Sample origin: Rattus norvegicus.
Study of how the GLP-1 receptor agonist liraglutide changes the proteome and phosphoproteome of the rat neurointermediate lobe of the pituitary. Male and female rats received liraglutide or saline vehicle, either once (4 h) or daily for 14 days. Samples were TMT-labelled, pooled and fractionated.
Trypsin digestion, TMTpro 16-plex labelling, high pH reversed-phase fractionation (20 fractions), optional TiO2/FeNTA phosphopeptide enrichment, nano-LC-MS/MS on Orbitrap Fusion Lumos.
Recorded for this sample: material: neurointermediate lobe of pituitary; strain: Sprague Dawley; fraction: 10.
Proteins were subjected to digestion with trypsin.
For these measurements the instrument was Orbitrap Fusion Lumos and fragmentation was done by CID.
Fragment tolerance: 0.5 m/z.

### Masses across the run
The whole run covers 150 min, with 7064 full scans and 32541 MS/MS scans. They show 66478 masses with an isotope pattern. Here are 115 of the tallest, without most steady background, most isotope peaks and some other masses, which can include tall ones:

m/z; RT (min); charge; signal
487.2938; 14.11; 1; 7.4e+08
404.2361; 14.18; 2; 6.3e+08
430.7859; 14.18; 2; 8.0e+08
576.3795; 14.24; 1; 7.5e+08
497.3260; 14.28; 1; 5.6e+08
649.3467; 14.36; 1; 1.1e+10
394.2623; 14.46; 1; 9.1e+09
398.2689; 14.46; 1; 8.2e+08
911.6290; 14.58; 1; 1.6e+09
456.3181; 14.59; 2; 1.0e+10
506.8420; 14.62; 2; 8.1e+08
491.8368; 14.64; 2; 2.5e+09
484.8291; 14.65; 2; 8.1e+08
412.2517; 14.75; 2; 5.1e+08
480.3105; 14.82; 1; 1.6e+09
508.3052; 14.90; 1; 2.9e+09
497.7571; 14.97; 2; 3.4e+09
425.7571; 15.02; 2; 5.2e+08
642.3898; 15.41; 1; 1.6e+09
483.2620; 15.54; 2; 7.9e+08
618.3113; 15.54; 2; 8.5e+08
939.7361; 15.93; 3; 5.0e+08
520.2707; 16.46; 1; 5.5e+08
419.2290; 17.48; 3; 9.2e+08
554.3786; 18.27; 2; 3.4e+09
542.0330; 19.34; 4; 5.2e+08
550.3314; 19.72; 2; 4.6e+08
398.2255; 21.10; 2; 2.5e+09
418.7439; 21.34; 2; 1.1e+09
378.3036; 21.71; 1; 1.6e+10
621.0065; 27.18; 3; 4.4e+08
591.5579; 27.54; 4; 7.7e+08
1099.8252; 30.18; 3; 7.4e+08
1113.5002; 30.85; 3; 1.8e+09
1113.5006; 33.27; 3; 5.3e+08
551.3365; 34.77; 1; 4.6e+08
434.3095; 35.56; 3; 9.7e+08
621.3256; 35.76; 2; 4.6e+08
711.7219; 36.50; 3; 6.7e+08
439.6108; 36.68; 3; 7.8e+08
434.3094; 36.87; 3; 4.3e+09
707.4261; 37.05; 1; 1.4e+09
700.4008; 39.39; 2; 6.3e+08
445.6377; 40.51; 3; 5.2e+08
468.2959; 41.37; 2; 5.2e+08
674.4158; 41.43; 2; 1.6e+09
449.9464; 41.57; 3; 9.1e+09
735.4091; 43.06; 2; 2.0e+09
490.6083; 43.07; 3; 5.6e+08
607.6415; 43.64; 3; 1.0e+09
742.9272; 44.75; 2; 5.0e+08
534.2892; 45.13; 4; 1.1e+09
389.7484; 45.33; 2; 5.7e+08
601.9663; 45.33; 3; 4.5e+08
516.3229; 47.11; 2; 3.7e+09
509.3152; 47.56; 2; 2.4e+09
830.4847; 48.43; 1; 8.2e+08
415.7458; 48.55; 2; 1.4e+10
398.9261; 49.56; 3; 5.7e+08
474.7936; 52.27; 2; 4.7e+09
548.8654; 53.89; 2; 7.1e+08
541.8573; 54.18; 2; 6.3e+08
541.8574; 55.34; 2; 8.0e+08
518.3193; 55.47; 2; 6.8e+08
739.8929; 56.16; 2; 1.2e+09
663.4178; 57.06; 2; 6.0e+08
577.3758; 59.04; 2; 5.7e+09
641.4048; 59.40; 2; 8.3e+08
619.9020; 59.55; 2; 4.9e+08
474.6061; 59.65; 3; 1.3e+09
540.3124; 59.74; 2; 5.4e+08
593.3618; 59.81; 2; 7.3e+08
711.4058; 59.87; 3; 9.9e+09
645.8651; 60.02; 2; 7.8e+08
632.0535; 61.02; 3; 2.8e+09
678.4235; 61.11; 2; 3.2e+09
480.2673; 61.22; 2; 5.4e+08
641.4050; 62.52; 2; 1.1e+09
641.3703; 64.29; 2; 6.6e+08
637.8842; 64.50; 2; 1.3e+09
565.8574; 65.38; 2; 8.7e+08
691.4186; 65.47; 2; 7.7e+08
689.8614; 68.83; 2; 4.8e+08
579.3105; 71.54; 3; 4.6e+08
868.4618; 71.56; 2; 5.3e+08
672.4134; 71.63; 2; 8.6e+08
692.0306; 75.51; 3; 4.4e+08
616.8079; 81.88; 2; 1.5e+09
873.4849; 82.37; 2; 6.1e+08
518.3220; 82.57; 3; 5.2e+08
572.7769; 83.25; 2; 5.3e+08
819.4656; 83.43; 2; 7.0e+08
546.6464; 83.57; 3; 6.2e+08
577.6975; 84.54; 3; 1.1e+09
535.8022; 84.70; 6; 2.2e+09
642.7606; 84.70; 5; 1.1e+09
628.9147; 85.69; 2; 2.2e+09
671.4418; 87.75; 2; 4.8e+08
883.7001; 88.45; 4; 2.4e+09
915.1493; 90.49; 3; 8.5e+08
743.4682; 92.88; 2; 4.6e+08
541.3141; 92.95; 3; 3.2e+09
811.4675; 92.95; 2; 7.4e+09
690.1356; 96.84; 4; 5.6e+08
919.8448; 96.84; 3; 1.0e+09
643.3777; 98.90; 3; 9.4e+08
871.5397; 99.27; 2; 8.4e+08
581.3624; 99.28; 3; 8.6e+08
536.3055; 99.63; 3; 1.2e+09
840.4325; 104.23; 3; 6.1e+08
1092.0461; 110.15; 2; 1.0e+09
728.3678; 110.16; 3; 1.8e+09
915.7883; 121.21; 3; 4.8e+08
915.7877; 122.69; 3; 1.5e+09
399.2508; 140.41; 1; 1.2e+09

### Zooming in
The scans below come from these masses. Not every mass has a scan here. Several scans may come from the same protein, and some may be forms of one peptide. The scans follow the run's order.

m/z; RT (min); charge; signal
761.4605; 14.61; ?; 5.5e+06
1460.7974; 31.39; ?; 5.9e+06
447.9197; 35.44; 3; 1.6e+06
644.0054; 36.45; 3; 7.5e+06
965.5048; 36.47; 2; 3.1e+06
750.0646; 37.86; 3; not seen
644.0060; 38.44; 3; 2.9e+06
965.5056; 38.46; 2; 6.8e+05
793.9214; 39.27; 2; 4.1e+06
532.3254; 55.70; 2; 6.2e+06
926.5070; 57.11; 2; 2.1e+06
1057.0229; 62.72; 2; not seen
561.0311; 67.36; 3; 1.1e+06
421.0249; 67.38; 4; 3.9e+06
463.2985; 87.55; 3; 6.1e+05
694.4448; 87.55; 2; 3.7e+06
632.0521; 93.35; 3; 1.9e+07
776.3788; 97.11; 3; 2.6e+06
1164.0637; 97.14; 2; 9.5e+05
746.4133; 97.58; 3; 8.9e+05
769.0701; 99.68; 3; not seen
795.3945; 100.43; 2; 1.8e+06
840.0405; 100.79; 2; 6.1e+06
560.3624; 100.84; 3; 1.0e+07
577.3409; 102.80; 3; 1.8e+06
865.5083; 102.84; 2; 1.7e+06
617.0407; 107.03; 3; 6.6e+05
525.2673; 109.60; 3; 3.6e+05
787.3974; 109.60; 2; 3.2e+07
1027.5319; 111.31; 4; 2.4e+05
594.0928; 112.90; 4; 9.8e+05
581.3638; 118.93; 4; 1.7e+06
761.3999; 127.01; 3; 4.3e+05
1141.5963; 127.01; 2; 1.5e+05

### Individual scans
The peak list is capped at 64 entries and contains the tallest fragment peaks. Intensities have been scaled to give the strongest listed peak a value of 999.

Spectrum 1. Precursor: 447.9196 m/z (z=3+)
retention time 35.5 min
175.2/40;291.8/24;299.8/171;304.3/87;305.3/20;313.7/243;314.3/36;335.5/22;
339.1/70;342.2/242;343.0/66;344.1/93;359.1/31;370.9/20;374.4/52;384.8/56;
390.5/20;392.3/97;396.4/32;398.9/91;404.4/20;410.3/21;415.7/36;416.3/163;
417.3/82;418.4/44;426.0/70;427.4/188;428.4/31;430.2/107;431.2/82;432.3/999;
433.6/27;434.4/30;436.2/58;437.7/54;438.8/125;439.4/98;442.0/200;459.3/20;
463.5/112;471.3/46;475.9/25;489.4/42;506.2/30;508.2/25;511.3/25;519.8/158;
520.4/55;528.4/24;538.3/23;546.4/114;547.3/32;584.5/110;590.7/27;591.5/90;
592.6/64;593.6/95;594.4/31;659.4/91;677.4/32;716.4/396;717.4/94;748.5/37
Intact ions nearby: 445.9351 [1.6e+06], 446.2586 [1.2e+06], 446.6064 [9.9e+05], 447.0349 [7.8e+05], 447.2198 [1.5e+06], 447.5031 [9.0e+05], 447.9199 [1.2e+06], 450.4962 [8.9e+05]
Peak identities: y1 (175.2), y2 (304.3), b3++ (313.7), b4++ (342.2), b1 (392.3), b5++ (398.9), y3 (417.3), y7++ (427.4), p-H2O+++ (442.0), b6++ (463.5), y8++ (475.9), b2 (489.4), b7++ (519.8), y4 (546.4), y4 M+1 (547.3), b8++ (584.5), y5 (659.4), y6 (716.4), y6 M+1 (717.4)
Best hit: [TMTpro]-SPHGLELER (near certain, 99%)
Source protein: Collagen alpha-1(XVIII) chain (Col18a1, A0A8I6GLR1)

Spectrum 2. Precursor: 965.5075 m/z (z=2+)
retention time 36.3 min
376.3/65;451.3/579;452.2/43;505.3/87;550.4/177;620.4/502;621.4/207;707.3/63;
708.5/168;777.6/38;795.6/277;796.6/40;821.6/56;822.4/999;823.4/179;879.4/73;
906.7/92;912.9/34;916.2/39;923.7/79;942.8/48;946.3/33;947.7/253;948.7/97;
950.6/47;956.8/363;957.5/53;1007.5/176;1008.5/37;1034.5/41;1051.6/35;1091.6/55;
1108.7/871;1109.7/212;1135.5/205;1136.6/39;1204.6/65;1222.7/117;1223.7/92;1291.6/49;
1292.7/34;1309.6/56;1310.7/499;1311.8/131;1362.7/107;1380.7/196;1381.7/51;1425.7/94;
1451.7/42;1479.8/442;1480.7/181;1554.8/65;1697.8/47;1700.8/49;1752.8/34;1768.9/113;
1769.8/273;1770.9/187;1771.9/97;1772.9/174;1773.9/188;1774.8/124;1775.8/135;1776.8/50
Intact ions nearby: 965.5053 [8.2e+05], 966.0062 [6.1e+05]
Peak identities: b1 (376.3), y1 (451.3), y1 M+1 (452.2), b2 (505.3), y2 (550.4), b3 (620.4), y3 (621.4), b4 (707.3), y4 (708.5), y5-H2O (777.6), y5 (795.6), y5 M+1 (796.6), b5 (822.4), b5 M+1 (823.4), b6 (879.4), y6 (923.7), p-H2O++ (956.8), b7 (1007.5), b7 M+1 (1008.5), y7 (1051.6), y8-NH3 (1091.6), y8 (1108.7), y8 M+1 (1109.7), b8 (1135.5), b8 M+1 (1136.6), b9-H2O (1204.6), b9 (1222.7), y9 (1223.7), b10-H2O (1291.6), b10 (1309.6), y10 (1310.7), y10 M+1 (1311.8), b11-H2O (1362.7), b11 (1380.7), b11 M+1 (1381.7), y11 (1425.7), a12 (1451.7), b12 (1479.8), b12 M+1 (1480.7), y12 (1554.8)
Best hit: [TMTpro]-AEN[Deamidated]SDGQQSSAVK[TMTpro] (near certain, 99%)
Source protein: MICOS complex subunit Mic25 (Chchd6, D4A7N1)

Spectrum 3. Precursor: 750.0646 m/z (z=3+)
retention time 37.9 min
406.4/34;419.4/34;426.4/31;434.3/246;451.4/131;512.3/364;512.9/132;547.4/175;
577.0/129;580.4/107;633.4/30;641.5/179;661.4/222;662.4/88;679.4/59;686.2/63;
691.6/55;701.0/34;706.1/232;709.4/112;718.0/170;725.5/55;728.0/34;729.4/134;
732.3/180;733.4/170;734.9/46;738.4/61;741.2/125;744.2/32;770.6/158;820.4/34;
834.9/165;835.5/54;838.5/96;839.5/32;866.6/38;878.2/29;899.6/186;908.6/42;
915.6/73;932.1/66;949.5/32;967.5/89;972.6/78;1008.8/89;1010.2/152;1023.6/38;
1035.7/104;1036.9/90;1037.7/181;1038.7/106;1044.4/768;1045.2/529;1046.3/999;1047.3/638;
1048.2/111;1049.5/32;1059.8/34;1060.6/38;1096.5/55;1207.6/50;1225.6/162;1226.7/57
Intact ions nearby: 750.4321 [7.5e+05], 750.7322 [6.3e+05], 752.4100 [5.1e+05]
Peak identities: b1 (419.4), b2++ (426.4), y1-NH3 (434.3), y1 (451.4), b4++ (512.3), b5++ (577.0), y2 (580.4), b6++ (641.5), b7++ (706.1), y3 (709.4), p-H2O+++ (744.2), b8++ (770.6), y4-H2O (820.4), b9++ (834.9), y4 (838.5), y4 M+1 (839.5), b10++ (899.6), b3 (908.6), y10++ (915.6), y5-H2O (949.5), y5 (967.5), b4 (1023.6), y6 (1096.5), y7-H2O (1207.6), y7 (1225.6), y7 M+1 (1226.7)
Best hit: [TMTpro]-NK[TMTpro]GDEEEEEEK[TMTpro] (near certain, 99%)
Source protein: Calnexin (Canx, P35565)

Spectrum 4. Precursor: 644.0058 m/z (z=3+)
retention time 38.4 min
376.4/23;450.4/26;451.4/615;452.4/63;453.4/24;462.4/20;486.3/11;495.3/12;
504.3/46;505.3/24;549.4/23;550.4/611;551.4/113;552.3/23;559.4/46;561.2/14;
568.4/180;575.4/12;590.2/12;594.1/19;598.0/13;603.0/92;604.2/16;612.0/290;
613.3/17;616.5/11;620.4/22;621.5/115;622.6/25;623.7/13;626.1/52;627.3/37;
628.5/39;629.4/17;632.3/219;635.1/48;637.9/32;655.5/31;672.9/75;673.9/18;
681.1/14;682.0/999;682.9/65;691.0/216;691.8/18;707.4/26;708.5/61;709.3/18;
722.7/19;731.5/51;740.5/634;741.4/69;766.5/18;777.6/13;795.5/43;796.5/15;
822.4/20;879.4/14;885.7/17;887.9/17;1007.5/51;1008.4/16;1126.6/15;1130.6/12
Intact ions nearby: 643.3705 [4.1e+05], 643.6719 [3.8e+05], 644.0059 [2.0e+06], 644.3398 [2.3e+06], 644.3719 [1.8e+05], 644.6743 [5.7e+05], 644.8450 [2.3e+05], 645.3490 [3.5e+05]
The same neutral mass as scan 2, in a different charge state, but 2 min later. Shared peaks include scan 2's b5, b6, b7, y1, y2, y3, y4 and y5.
Peak identities: b1 (376.4), y1 (451.4), y1 M+1 (452.4), y6++ (462.4), b7++ (504.3), y2 (550.4), y2 M+1 (551.4), b8-H2O++ (559.4), b8++ (568.4), b9-H2O++ (603.0), b9++ (612.0), b3 (620.4), y3 (621.5), y3 M+1 (622.6), b10++ (655.5), b11-H2O++ (682.0), b11++ (691.0), b4 (707.4), y4 (708.5), y4 M+1 (709.3), b12-H2O++ (731.5), b12++ (740.5), y5 (795.5), y5 M+1 (796.5), b5 (822.4), b6 (879.4), b7 (1007.5), b7 M+1 (1008.4)
Best hit: [TMTpro]-AEN[Deamidated]SDGQQSSAVK[TMTpro] (near certain, 98%)
Source protein: MICOS complex subunit Mic25 (Chchd6, D4A7N1)

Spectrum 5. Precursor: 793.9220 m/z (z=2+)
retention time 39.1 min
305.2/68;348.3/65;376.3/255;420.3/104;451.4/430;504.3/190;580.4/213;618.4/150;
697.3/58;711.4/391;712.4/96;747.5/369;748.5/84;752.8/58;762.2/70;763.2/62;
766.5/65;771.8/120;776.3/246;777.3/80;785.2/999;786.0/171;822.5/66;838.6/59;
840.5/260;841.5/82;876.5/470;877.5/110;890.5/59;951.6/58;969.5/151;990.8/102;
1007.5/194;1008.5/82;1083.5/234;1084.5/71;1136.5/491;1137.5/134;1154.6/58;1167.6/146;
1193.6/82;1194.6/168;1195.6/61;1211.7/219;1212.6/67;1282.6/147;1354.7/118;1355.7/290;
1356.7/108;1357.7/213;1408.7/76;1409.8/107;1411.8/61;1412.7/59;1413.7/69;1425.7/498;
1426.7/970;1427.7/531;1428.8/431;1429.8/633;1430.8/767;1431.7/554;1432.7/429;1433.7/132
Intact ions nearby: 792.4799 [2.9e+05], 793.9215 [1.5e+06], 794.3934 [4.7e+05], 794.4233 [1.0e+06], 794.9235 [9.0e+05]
Peak identities: a1 (348.3), b1 (376.3), y1 (451.4), b2 (504.3), y2 (580.4), b3 (618.4), y3 (711.4), y3 M+1 (712.4), b4 (747.5), b4 M+1 (748.5), p-H2O++ (785.2), y4-H2O (822.5), y4 (840.5), y4 M+1 (841.5), b5 (876.5), b5 M+1 (877.5), y5-H2O (951.6), y5 (969.5), b6 (1007.5), b6 M+1 (1008.5), y6 (1083.5), y6 M+1 (1084.5), b7 (1136.5), b7 M+1 (1137.5), y7-H2O (1193.6), y7-NH3 (1194.6), y7-NH3 M+1 (1195.6), y7 (1211.7), y7 M+1 (1212.6)
Best hit: [TMTpro]-AQNEEMEK[TMTpro] (near certain, 99%)
Source protein: Laminin subunit alpha 2 (Lama2, A0A8I5ZPP7)

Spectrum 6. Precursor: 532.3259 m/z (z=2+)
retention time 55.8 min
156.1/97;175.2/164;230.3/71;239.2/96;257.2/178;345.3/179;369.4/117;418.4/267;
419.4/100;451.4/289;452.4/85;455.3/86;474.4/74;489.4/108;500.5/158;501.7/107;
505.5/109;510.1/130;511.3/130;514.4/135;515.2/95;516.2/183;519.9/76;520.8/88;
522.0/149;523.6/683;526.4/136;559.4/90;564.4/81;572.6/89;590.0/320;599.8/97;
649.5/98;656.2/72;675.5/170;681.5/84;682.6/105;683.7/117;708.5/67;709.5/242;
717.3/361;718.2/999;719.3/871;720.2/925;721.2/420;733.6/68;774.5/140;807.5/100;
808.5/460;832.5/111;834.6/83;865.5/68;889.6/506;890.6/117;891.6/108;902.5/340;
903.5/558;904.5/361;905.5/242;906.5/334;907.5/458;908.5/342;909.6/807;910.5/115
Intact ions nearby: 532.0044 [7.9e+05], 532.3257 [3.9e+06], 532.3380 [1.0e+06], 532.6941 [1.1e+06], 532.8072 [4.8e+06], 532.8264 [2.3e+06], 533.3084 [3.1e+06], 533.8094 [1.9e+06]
Peak identities: y1 (175.2), y3 (345.3), y4 (474.4), b2 (489.4), p-H2O++ (523.6), b5 (832.5), b6 (889.6), b6 M+1 (890.6)
Best hit: [TMTpro]-ALTELGR (toss-up, 55%)
Source protein: Rano class II histocompatibility antigen, A beta chain (RT1-B, P06341) (or a close relative), if the peptide is right

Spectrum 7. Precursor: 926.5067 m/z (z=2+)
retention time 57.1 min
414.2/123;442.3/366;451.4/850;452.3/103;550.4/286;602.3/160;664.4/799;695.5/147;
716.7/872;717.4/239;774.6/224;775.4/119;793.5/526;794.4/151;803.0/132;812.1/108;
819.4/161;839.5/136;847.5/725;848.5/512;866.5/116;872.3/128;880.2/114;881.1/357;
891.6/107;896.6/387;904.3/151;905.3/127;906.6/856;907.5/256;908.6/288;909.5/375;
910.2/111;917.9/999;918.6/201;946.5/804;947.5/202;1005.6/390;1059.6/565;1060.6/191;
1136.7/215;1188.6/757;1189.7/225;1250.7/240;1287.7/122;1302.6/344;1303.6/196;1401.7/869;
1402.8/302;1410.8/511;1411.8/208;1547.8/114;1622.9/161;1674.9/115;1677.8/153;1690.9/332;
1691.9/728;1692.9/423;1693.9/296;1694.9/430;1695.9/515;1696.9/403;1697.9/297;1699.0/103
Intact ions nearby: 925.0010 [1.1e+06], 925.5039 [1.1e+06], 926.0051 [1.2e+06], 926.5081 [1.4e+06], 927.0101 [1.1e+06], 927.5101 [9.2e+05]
Peak identities: a1 (414.2), b1 (442.3), y1 (451.4), y1 M+1 (452.3), y2 (550.4), b2 (602.3), y3 (664.4), y4 (793.5), y4 M+1 (794.4), a4 (819.4), b4 (847.5), y5 (906.6), y5 M+1 (907.5), p-H2O++ (917.9), b5 (946.5), b5 M+1 (947.5), y6 (1005.6), b6 (1059.6), b6 M+1 (1060.6), y7 (1136.7), b7 (1188.6), b7 M+1 (1189.7), y8 (1250.7), b8 (1302.6), b8 M+1 (1303.6), b9 (1401.7), b9 M+1 (1402.8), y9 (1410.8), y9 M+1 (1411.8)
Best hit: [TMTpro]-HC[Carbamidomethyl]NMVLENVK[TMTpro] (near certain, 99%)
Source protein: snRNP core protein D2 (Snrpd2, A0ABK0LAP5)

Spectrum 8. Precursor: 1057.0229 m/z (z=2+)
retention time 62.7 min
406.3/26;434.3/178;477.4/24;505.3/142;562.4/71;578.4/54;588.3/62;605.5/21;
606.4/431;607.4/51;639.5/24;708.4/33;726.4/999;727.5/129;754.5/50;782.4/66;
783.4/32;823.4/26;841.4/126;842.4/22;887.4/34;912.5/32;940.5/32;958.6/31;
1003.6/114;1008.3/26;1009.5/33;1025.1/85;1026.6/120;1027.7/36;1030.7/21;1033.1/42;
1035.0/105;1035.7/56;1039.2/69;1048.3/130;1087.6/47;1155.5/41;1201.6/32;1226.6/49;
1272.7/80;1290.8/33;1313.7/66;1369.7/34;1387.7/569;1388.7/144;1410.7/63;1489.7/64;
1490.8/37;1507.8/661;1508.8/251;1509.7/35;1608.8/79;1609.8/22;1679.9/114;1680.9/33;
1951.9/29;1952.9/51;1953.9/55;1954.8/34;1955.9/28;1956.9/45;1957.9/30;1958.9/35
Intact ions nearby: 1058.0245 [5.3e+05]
Peak identities: a1 (406.3), b1 (434.3), a2 (477.4), b2 (505.3), b3-H2O (588.3), b3 (606.4), b3 M+1 (607.4), y5 (639.5), y6-H2O (708.4), y6 (726.4), y6 M+1 (727.5), y14++ (754.5), b5-H2O (782.4), b5-H2O M+1 (783.4), y7 (841.4), y7 M+1 (842.4), b6 (887.4), y8 (912.5), b7-H2O (940.5), b7 (958.6), y9-NH3 (1009.5), y9 (1026.6), y9 M+1 (1027.7), p-H2O++ (1048.3), b8 (1087.6), y10 (1155.5), b9 (1201.6), y11 (1226.6), b10 (1272.7), y12 (1313.7), b11-H2O (1369.7), b11 (1387.7), b11 M+1 (1388.7), y13 (1410.7), y14-H2O (1489.7), y14 (1507.8), y14 M+1 (1508.8), y15 (1608.8), y15 M+1 (1609.8), y16 (1679.9), y16 M+1 (1680.9)
Best hit: [TMTpro]-EATPPSAENAN[Deamidated]SSTLYR (near certain, 99%)
Source protein: Serine/threonine-protein kinase PAK 3 (Pak3, Q62829)

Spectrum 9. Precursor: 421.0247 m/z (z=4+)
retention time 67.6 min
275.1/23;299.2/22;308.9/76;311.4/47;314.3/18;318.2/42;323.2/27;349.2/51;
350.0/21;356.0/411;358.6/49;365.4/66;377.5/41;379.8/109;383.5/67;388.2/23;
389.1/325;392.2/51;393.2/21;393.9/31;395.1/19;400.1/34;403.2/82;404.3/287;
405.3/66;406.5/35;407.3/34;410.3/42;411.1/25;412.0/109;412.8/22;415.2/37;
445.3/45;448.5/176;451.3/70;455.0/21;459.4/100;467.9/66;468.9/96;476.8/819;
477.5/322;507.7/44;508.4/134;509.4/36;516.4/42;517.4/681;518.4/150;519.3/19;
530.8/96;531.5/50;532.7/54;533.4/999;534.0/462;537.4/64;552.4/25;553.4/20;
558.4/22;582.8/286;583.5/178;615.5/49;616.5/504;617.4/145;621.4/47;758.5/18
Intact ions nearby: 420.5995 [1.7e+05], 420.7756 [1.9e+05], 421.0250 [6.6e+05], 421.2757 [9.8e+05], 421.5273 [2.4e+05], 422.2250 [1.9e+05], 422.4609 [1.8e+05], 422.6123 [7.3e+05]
Peak identities: y7+++ (356.0), y4++ (379.8), y8+++ (389.1), b1 (404.3), b1 M+1 (405.3), y5++ (448.5), y1 (451.3), y6++ (476.8), y2 (508.4), y2 M+1 (509.4), b2 (517.4), b2 M+1 (518.4), b7++ (530.8), y7++ (533.4), y8++ (582.8), b3 (616.5), b3 M+1 (617.4), y3 (621.4), y4 (758.5)
Best hit: [TMTpro]-VIVLGHHLGK[TMTpro] (near certain, 99%)
Source protein: Hemoglobin subunit beta-1 (Hbb, P02091) (or a close relative)

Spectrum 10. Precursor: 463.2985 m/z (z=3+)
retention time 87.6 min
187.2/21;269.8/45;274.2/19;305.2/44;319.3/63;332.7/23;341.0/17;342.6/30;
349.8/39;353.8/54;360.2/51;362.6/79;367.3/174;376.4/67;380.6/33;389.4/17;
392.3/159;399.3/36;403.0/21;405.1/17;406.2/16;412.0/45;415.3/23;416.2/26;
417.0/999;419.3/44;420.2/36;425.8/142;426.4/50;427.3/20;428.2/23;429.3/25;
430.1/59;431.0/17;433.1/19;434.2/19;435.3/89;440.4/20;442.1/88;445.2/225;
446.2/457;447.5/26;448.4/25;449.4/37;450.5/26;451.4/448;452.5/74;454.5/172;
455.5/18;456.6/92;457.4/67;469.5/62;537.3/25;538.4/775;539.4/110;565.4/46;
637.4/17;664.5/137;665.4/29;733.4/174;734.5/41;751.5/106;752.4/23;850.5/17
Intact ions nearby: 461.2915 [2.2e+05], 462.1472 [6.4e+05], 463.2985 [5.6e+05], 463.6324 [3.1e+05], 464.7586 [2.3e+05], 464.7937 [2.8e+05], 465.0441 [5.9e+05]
Peak identities: y2++ (269.8), b4-H2O++ (367.3), b4++ (376.4), b5-H2O++ (417.0), b5++ (425.8), y1 (451.4), a2 (537.3), y2 (538.4), y2 M+1 (539.4), b2 (565.4), b3 (664.5), b3 M+1 (665.4), b4-H2O (733.4), b4-H2O M+1 (734.5), b4 (751.5), b4 M+1 (752.4)
Best hit: [TMTpro]-FLVSVSK[TMTpro] (near certain, 99%)
Source protein: Ubiquitin carboxyl-terminal hydrolase 19 (Usp19, Q6J1Y9)

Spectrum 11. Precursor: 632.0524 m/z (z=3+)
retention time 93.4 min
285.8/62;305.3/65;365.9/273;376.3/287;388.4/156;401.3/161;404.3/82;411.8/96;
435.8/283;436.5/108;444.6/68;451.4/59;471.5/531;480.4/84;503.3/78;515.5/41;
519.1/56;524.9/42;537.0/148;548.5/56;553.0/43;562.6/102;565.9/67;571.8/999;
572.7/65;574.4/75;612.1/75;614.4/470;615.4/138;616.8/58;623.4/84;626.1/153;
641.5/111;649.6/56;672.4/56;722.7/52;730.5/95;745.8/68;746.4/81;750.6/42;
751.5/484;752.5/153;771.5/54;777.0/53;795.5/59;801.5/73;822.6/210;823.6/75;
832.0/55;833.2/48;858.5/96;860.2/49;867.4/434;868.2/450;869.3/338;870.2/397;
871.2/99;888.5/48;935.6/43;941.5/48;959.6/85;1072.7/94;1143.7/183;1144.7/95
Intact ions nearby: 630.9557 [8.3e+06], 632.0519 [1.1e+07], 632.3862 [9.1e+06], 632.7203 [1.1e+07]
Peak identities: a1 or y3++ (376.3), b6++ (401.3), b1 (404.3), y4++ (411.8), b7-H2O++ (435.8), b8-H2O++ (471.5), b8++ (480.4), b2 (503.3), b9++ (537.0), b12+++ (571.8), y2 (614.4), y2 M+1 (615.4), y9-H2O++ (623.4), p-H2O+++ (626.1), b5 (730.5), y3 (751.5), y3 M+1 (752.5), b6 (801.5), y4 (822.6), y4 M+1 (823.6), b7 (888.5), y5 (935.6), b8 (959.6), b9 (1072.7), b10 (1143.7), b10 M+1 (1144.7)
Best hit: [TMTpro]-VVAGVASALAHK[TMTpro]Y (near certain, 99%)
Source protein: Hemoglobin subunit beta-1 (Hbb, P02091) (or a close relative)

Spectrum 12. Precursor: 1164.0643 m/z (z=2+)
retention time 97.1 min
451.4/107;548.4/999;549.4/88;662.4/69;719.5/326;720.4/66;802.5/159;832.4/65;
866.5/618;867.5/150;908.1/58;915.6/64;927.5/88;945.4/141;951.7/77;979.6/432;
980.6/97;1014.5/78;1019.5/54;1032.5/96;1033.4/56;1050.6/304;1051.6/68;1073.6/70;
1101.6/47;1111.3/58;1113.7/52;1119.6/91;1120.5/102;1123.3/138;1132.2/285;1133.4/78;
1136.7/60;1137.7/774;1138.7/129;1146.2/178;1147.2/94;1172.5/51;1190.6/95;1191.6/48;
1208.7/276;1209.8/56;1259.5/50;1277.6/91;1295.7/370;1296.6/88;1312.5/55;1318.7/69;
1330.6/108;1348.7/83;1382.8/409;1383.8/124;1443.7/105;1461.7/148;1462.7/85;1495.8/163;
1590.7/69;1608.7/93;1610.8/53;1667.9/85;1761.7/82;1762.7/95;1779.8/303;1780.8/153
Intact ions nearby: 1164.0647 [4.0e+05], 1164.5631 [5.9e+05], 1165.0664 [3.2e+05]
Peak identities: y1 (451.4), y2 (548.4), y2 M+1 (549.4), y3 (662.4), y4 (719.5), y4 M+1 (720.4), b7 (832.4), y5 (866.5), y5 M+1 (867.5), y15++ (908.1), b8-H2O (927.5), b8 (945.4), y16++ (951.7), y6 (979.6), y6 M+1 (980.6), b9-H2O (1014.5), b9 (1032.5), b9 M+1 (1033.4), y7 (1050.6), y7 M+1 (1051.6), y18-H2O++ (1073.6), b10-H2O (1101.6), b10 (1119.6), y8 (1137.7), y8 M+1 (1138.7), b11-H2O (1172.5), b11 (1190.6), y9 (1208.7), y9 M+1 (1209.8), b12-H2O (1259.5), b12 (1277.6), y10 (1295.7), y10 M+1 (1296.6), b13-H2O (1330.6), b13 (1348.7), y11 (1382.8), y11 M+1 (1383.8), b14-H2O (1443.7), b14 (1461.7), b14 M+1 (1462.7), y12 (1495.8), b15-H2O (1590.7), b15 (1608.7), y13 (1610.8), y14 (1667.9), b17-H2O (1761.7), b17 (1779.8), b17 M+1 (1780.8)
Best hit: YFDSFGDLSSASAIM[Oxidation]GNPK[TMTpro] (near certain, 99%)
Source protein: Hemoglobin subunit beta-1 (Hbb, P02091) (or a close relative)

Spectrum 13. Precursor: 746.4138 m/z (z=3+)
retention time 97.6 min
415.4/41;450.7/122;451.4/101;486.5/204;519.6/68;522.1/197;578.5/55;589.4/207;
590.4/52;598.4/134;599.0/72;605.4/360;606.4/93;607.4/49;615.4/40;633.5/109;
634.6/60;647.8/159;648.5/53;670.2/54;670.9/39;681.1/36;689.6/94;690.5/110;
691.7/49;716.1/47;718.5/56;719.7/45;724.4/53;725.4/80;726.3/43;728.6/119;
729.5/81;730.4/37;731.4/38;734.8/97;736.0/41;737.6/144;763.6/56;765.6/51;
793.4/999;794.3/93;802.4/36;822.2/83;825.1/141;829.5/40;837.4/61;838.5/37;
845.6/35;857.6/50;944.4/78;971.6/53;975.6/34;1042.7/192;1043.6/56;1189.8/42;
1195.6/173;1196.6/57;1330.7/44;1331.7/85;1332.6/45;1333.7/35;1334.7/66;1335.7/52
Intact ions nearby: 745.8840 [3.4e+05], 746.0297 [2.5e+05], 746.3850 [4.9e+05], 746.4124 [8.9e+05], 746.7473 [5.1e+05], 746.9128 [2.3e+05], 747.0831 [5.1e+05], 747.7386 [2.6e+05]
Peak identities: b8++ (486.5), b9++ (522.1), y5 (589.4), y5 M+1 (590.4), y11++ (598.4), b4 (633.5), y6 (690.5), y6 M+1 (691.7), b15++ (825.1), b6 (829.5), y7 (837.4), y7 M+1 (838.5), b8 (971.6), b18++ (975.6), b9 (1042.7), b9 M+1 (1043.6), y11 (1195.6), y11 M+1 (1196.6)
Best hit: [TMTpro]-AVGTPVAAAPSSSFTPGFLR (very likely, 90%)
Source protein: mRNA decay activator protein ZFP36 (Zfp36l2, D3ZHK9)

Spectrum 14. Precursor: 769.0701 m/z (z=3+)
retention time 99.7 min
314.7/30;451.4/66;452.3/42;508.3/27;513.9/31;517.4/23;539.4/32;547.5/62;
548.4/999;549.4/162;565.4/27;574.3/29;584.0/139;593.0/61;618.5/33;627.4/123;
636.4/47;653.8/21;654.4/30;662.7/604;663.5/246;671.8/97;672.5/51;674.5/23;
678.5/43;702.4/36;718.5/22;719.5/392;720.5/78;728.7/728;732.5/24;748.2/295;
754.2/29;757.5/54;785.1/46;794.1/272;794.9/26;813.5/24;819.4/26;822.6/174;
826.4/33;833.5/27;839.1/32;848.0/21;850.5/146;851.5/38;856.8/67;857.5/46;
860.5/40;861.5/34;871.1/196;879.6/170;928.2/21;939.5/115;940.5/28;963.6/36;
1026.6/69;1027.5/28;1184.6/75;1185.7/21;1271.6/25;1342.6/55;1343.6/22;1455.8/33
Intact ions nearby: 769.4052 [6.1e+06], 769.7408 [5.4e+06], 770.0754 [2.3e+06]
Relative to scan 12, the neutral mass is about 21.93 Da lighter. The peaks in common include that scan's y1, y2 and y4.
Peak identities: y1 (451.4), y2 (548.4), y2 M+1 (549.4), b9-H2O++ (584.0), b9++ (593.0), b10-H2O++ (627.4), b3 (654.4), b11-H2O++ (662.7), b11++ (671.8), y4 (719.5), y4 M+1 (720.5), b12++ (728.7), b13++ (794.1), b14++ (822.6), b5 (826.4), y5-NH3 (833.5), y5 (850.5), y5 M+1 (851.5), b15++ (879.6), b16++ (928.2), b6 (939.5), b6 M+1 (940.5), y6 (963.6), b7 (1026.6), b7 M+1 (1027.5), b9 (1184.6), b9 M+1 (1185.7), b10 (1271.6), b11 (1342.6), b11 M+1 (1343.6), b12 (1455.8)
Best hit: [TMTpro]-DSFGDLSSASAIMGNPK[TMTpro] (near certain, 99%)
Source protein: Hemoglobin subunit beta-1 (Hbb, P02091) (or a close relative)

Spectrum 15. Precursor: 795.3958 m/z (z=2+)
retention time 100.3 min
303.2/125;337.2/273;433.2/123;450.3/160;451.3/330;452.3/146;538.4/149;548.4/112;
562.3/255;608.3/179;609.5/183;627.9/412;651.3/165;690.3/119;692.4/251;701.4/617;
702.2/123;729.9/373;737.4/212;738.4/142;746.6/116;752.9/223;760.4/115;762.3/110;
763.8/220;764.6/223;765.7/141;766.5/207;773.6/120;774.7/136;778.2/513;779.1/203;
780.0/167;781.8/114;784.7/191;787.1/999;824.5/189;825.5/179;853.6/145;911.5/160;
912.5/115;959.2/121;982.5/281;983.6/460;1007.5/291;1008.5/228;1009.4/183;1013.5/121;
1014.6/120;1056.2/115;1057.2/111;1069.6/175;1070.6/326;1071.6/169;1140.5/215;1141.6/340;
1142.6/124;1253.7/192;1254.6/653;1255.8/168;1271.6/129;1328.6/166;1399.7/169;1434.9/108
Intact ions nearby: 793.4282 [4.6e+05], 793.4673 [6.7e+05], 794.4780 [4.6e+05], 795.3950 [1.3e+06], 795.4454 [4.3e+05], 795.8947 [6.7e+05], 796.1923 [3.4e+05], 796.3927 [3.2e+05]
Peak identities: y3 (337.2), y4-NH3 (433.2), y4 (450.3), b1 (452.3), y6 (608.3), b4 (737.4), y8 (766.5), b5 (824.5), b6 (911.5), b6 M+1 (912.5), b7 (982.5), b8 (1069.6), b9 (1140.5), b10 (1253.7)
Best hit: [TMTpro]-FGDLSSASAIM[Oxidation]GN (near certain, 99%)
Source protein: Hemoglobin subunit beta-1 (Hbb, P02091) (or a close relative)

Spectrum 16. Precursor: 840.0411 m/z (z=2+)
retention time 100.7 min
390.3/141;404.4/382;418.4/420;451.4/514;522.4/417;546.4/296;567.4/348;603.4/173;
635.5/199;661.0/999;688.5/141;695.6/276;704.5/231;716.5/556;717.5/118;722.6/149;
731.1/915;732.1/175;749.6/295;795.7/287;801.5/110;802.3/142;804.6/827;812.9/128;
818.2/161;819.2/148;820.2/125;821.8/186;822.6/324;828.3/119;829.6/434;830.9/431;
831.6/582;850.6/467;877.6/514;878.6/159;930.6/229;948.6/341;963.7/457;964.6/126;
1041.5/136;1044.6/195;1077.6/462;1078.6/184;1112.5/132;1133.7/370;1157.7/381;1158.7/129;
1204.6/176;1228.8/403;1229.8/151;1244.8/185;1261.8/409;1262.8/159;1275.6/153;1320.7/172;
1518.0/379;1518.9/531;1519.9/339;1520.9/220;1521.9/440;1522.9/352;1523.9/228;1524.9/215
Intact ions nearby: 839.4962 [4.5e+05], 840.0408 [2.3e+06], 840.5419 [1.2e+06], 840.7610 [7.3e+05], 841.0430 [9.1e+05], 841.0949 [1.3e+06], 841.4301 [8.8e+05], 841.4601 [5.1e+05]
Peak identities: a1 (390.3), b1 (418.4), y1 (451.4), y2 (522.4), b2 (546.4), y8++ (567.4), b3 (603.4), y3 (635.5), a4 (688.5), b4 (716.5), b4 M+1 (717.5), y4 (749.6), a5 (801.5), b5 (829.6), p-H2O++ (830.9), y5 (850.6), b6 (930.6), y6 (963.7), y6 M+1 (964.6), b7 (1044.6), y8 (1133.7), b8 (1157.7), b8 M+1 (1158.7), b9 (1228.8), b9 M+1 (1229.8), y9-NH3 (1244.8), y9 (1261.8), y9 M+1 (1262.8)
Best hit: [TMTpro]-IQGLITNLAK[TMTpro] (near certain, 99%)
Source protein: Serine protease inhibitor A3N (Serpina3n, P09006)

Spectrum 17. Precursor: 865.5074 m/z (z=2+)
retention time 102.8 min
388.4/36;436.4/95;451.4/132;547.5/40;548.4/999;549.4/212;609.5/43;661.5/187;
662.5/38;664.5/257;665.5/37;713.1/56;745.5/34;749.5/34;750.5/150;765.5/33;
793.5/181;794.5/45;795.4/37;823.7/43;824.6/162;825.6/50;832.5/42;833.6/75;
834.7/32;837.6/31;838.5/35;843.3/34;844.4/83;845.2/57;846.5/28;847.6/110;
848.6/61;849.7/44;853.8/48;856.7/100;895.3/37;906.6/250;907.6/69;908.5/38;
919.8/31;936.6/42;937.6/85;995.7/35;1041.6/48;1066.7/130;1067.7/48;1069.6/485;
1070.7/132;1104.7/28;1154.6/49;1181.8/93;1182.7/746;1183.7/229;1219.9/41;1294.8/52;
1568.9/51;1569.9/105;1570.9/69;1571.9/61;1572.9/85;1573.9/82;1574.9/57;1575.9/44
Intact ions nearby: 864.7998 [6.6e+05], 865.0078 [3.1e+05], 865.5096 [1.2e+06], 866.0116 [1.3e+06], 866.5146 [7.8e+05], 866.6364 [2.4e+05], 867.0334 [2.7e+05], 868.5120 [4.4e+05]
Peak identities: b1 (436.4), y1 (451.4), y2 (548.4), b2 (549.4), y3 (661.5), y3 M+1 (662.5), b3 (664.5), b3 M+1 (665.5), a4 (765.5), b4 (793.5), b4 M+1 (794.5), y4 (824.6), y4 M+1 (825.6), p-H2O++ (856.7), b5 (906.6), b5 M+1 (907.6), y5 (937.6), a6 (1041.6), y6 (1066.7), y6 M+1 (1067.7), b6 (1069.6), b6 M+1 (1070.7), y7 (1181.8), b7 (1182.7), b7 M+1 (1183.7), y8 (1294.8)
Best hit: [TMTpro]-MIDELYLPK[TMTpro] (near certain, 99%)
Source protein: Serine protease inhibitor A3N (Serpina3n, P09006)

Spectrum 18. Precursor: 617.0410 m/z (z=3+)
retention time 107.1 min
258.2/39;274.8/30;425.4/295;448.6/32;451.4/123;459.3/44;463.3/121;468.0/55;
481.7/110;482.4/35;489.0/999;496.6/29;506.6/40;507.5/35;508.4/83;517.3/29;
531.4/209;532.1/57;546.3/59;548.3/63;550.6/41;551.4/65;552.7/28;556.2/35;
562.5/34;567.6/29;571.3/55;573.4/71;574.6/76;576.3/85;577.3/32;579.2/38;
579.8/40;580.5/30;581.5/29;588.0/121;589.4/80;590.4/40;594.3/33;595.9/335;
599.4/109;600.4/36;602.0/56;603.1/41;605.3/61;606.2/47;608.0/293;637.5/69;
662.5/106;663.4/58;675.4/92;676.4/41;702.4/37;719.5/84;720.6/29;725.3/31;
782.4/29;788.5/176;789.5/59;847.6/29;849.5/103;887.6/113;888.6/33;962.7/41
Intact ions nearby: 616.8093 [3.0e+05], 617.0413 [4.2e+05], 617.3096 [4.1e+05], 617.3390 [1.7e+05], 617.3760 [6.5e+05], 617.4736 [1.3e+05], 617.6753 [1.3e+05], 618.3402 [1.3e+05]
Peak identities: b5++ (425.4), y4 (463.3), b2 (531.4), y5 (576.3), y5 M+1 (577.3), b8++ (588.0), y6 (675.4), y6 M+1 (676.4), b4 (702.4), y7 (788.5), y7 M+1 (789.5), b5 (849.5), y8 (887.6), y8 M+1 (888.6), b6 (962.7)
Best hit: [TMTpro]-LLGNM[Oxidation]IVIVLGHHL (near certain, 99%)
Source protein: Hemoglobin subunit beta-1 (Hbb, P02091) (or a close relative)

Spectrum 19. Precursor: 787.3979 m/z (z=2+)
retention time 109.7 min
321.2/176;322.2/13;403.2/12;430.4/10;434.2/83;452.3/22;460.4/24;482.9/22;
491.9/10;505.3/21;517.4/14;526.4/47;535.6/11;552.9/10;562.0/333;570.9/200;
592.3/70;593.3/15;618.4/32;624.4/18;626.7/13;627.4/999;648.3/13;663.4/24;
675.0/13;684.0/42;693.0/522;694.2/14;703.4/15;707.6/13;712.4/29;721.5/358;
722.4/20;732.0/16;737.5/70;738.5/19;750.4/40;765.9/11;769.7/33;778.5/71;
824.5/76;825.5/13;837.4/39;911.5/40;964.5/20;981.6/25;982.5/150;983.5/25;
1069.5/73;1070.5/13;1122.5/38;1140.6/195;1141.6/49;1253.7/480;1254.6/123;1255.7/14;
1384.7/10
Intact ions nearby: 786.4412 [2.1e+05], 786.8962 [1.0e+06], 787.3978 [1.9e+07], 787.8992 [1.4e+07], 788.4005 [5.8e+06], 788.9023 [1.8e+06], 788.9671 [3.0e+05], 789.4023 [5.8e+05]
Against scan 15, the neutral mass is about 16.00 Da lighter. Recurring here: that scan's b1, b4, b5, b6, b7, b8, b9 and b10. Shifted by that mass: that scan's y3 to 321.2, y4 to 434.2, y6 to 592.3, y8 to 750.4.
Peak identities: y3 (321.2), y4 (434.2), b1 (452.3), y5 (505.3), y6 (592.3), y6 M+1 (593.3), y7 (663.4), b4 (737.5), b4 M+1 (738.5), y8 (750.4), p-H2O++ (778.5), b5 (824.5), b5 M+1 (825.5), y9 (837.4), b6 (911.5), b7-H2O (964.5), b7 (982.5), b7 M+1 (983.5), b8 (1069.5), b8 M+1 (1070.5), b9 (1140.6), b9 M+1 (1141.6), b10 (1253.7), b10 M+1 (1254.6), b11 (1384.7)
Best hit: [TMTpro]-FGDLSSASAIMGN (near certain, 99%)
Source protein: Hemoglobin subunit beta-1 (Hbb, P02091) (or a close relative)

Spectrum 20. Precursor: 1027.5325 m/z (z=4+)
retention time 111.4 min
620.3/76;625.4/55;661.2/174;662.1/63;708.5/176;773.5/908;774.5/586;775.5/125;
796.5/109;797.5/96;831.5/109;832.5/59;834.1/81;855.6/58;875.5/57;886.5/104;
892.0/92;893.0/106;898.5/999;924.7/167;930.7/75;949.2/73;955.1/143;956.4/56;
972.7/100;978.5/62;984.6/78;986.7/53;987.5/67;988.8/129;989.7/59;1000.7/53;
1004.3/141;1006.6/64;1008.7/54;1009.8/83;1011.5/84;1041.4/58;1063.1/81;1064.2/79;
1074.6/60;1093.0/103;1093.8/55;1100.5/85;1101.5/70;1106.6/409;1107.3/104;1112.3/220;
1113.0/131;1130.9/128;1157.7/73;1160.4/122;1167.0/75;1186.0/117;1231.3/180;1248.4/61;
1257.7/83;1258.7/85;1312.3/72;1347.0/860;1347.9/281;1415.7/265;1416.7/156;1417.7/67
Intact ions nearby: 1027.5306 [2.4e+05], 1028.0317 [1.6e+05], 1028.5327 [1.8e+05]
Peak identities: y13++ (708.5), y7 (773.5), b5 (831.5), b5 M+1 (832.5), y8 (886.5), y14++ (924.7), y9 (987.5), y15++ (988.8), y10 (1074.6), y26+++ (1093.0), b8 (1157.7), y18++ (1160.4), b18++ (1347.0), y13 (1415.7), y13 M+1 (1416.7)
Best hit: [TMTpro]-GWLLGPNN[Deamidated]YYSFASQQQK[TMTpro]PEDSTIPSTELAR (toss-up, 40%) or [TMTpro]-GWLLGPN[Deamidated]NYYSFASQQQK[TMTpro]PEDSTIPSTELAR (long shot, 35%)
Source protein: 26S proteasome non-ATPase regulatory subunit 8 (Psmd8, F1LMQ3), if the peptide is right

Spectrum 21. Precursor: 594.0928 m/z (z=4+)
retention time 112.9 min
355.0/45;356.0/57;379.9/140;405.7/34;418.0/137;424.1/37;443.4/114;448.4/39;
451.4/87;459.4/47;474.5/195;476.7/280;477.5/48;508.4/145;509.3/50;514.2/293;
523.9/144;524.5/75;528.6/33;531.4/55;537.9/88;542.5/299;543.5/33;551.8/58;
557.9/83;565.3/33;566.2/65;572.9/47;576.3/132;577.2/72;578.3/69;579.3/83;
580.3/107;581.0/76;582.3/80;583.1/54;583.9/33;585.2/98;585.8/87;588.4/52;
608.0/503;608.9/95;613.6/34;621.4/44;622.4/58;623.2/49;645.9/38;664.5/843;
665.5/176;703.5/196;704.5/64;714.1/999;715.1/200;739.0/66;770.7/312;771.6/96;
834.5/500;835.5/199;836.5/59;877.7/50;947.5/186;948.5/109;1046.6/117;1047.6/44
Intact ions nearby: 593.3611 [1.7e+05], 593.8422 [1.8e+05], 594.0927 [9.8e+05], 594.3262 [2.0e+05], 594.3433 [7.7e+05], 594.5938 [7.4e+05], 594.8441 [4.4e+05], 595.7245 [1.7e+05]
Peak identities: y4++ (379.9), y9+++ (443.4), y1 (451.4), y10+++ or y6++ (476.7), y2 (508.4), y2 M+1 (509.3), y11+++ (514.2), b2 (531.4), y7++ (542.5), y12+++ (557.9), b8++ (580.3), b13+++ (585.2), b3 (588.4), y8++ (608.0), y3 (621.4), b9++ (645.9), y9++ (664.5), b4 (703.5), b4 M+1 (704.5), y10++ (714.1), y11++ (770.7), b5 (834.5), b5 M+1 (835.5), b6 (947.5), b6 M+1 (948.5), b7 (1046.6), b7 M+1 (1047.6)
Best hit: [TMTpro]-LLGN[Deamidated]MIVIMMGHHLGK[TMTpro] (near certain, 98%)
Source protein: a variant or close relative of Hemoglobin subunit beta-1 (Hbb, P02091)

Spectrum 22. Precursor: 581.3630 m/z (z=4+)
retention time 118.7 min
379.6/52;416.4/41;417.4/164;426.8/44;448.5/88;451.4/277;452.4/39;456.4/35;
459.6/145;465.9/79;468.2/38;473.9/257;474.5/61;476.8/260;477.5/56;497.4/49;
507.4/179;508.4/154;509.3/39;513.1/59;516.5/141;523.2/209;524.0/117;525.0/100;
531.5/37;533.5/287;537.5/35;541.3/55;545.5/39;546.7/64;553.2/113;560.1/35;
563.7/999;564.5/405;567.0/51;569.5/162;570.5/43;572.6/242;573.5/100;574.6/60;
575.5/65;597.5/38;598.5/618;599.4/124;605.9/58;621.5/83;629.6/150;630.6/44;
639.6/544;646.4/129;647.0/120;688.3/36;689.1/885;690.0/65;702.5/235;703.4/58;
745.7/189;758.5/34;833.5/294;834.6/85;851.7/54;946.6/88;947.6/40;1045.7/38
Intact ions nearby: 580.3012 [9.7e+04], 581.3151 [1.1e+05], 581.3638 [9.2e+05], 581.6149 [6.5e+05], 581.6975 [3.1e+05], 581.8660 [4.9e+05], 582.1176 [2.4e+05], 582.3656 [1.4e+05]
Relative to scan 9, this peptide measures about 641.35 Da heavier. Shared peaks include that scan's y1, y3, y4, y5++, y6++ and y7++. Moved by the same mass, divided by the ion's charge: scan 9's b1 to 1045.7 (b7 here), b7++ to 851.7 (b13++ here).
Peak identities: y5++ (448.5), y1 (451.4), y1 M+1 (452.4), y6++ (476.8), b2 (531.5), y7++ (533.5), y14+++ (598.5), y3 (621.5), b9++ (629.6), y9++ (639.6), y10++ (689.1), b4 (702.5), b4 M+1 (703.4), y11++ (745.7), y4 (758.5), b5 (833.5), b5 M+1 (834.6), b13++ (851.7), b6 (946.6), b6 M+1 (947.6), b7 (1045.7)
Best hit: [TMTpro]-LLGNMIVIVLGHHLGK[TMTpro] (near certain, 99%)
Source protein: Hemoglobin subunit beta-1 (Hbb, P02091) (or a close relative)

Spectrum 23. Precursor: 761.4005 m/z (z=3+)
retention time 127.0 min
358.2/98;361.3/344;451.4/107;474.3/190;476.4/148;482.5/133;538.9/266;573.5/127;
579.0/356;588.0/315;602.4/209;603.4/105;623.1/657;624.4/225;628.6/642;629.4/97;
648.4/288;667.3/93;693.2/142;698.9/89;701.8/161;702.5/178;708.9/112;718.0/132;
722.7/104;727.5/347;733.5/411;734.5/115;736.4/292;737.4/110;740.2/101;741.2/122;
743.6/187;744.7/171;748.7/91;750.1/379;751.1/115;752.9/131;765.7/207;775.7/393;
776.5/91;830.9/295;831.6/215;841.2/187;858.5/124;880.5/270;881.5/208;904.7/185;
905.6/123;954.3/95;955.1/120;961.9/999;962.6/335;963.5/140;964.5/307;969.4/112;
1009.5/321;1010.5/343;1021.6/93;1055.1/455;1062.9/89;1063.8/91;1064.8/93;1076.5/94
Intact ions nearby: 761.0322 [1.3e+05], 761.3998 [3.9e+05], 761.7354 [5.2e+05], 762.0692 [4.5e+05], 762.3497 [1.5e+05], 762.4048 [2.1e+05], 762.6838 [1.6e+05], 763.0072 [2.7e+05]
Peak identities: y2 (361.3), y3 (474.3), b8-H2O++ (579.0), b8++ (588.0), y4 (602.4), y4 M+1 (603.4), b9-H2O++ (628.6), b3 (648.4), b10++ (701.8), b4-H2O (727.5), y5 (733.5), y5 M+1 (734.5), b11++ (775.7), b12++ (841.2), b5 (858.5), y6 (880.5), b14++ (961.9), y7 (1009.5)
Best hit: [TMTpro]-LETPLDNSVEFMQIWR (very likely, 90%)
Source protein: Secretagogin (Scgn, Q6R556)

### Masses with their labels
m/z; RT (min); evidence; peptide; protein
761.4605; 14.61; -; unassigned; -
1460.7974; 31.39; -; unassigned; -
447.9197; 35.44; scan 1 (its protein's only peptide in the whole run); [TMTpro]-SPHGLELER; Col18a1 (rests on one peptide)
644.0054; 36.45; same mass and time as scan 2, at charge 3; [TMTpro]-AEN[Deamidated]SDGQQSSAVK[TMTpro]; Chchd6
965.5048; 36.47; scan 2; [TMTpro]-AEN[Deamidated]SDGQQSSAVK[TMTpro]; Chchd6
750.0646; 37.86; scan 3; [TMTpro]-NK[TMTpro]GDEEEEEEK[TMTpro]; Canx
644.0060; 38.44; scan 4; [TMTpro]-AEN[Deamidated]SDGQQSSAVK[TMTpro]; Chchd6
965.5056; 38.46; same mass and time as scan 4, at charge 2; [TMTpro]-AEN[Deamidated]SDGQQSSAVK[TMTpro]; Chchd6
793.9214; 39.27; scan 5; [TMTpro]-AQNEEMEK[TMTpro]; Lama2
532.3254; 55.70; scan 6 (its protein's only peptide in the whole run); [TMTpro]-ALTELGR (uncertain); RT1-B (or a close relative), if the peptide is right (rests on one peptide)
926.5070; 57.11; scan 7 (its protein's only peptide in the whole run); [TMTpro]-HC[Carbamidomethyl]NMVLENVK[TMTpro]; Snrpd2 (rests on one peptide)
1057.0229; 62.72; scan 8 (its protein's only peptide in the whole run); [TMTpro]-EATPPSAENAN[Deamidated]SSTLYR; Pak3 (rests on one peptide)
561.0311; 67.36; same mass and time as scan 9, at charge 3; [TMTpro]-VIVLGHHLGK[TMTpro]; Hbb (or a close relative)
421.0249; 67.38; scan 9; [TMTpro]-VIVLGHHLGK[TMTpro]; Hbb (or a close relative)
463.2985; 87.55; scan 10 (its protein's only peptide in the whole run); [TMTpro]-FLVSVSK[TMTpro]; Usp19 (rests on one peptide)
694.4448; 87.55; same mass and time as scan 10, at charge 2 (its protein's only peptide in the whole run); [TMTpro]-FLVSVSK[TMTpro]; Usp19 (rests on one peptide)
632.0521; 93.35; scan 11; [TMTpro]-VVAGVASALAHK[TMTpro]Y; Hbb (or a close relative)
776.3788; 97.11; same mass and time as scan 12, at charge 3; YFDSFGDLSSASAIM[Oxidation]GNPK[TMTpro]; Hbb (or a close relative)
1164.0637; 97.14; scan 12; YFDSFGDLSSASAIM[Oxidation]GNPK[TMTpro]; Hbb (or a close relative)
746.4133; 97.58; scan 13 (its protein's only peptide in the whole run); [TMTpro]-AVGTPVAAAPSSSFTPGFLR; Zfp36l2 (rests on one peptide)
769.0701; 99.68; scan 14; [TMTpro]-DSFGDLSSASAIMGNPK[TMTpro]; Hbb (or a close relative)
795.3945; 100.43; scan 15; [TMTpro]-FGDLSSASAIM[Oxidation]GN; Hbb (or a close relative)
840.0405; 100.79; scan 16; [TMTpro]-IQGLITNLAK[TMTpro]; Serpina3n
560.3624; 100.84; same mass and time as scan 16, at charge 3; [TMTpro]-IQGLITNLAK[TMTpro]; Serpina3n
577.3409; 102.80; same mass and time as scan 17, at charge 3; [TMTpro]-MIDELYLPK[TMTpro]; Serpina3n
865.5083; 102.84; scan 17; [TMTpro]-MIDELYLPK[TMTpro]; Serpina3n
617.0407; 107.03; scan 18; [TMTpro]-LLGNM[Oxidation]IVIVLGHHL; Hbb (or a close relative)
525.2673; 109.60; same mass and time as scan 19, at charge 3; [TMTpro]-FGDLSSASAIMGN; Hbb (or a close relative)
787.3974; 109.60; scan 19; [TMTpro]-FGDLSSASAIMGN; Hbb (or a close relative)
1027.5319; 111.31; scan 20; [TMTpro]-GWLLGPNN[Deamidated]YYSFASQQQK[TMTpro]PEDSTIPSTELAR (only a guess); Psmd8, if the peptide is right
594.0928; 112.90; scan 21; [TMTpro]-LLGN[Deamidated]MIVIMMGHHLGK[TMTpro]; a variant or close relative of Hbb
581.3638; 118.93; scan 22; [TMTpro]-LLGNMIVIVLGHHLGK[TMTpro]; Hbb (or a close relative)
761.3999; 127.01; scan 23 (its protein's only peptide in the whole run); [TMTpro]-LETPLDNSVEFMQIWR; Scgn (rests on one peptide)
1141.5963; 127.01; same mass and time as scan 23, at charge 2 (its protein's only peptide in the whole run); [TMTpro]-LETPLDNSVEFMQIWR; Scgn (rests on one peptide)

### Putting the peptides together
- Scans 9, 11, 12, 14, 15, 18, 19, 21 and 22: 8 peptides of Hemoglobin subunit beta-1 (Hbb, P02091) or of its close relatives.
- Scans 16 and 17: 2 peptides of Serine protease inhibitor A3N (Serpina3n, P09006). These scans cover residues 190-199 and 305-313 of its 418 residues.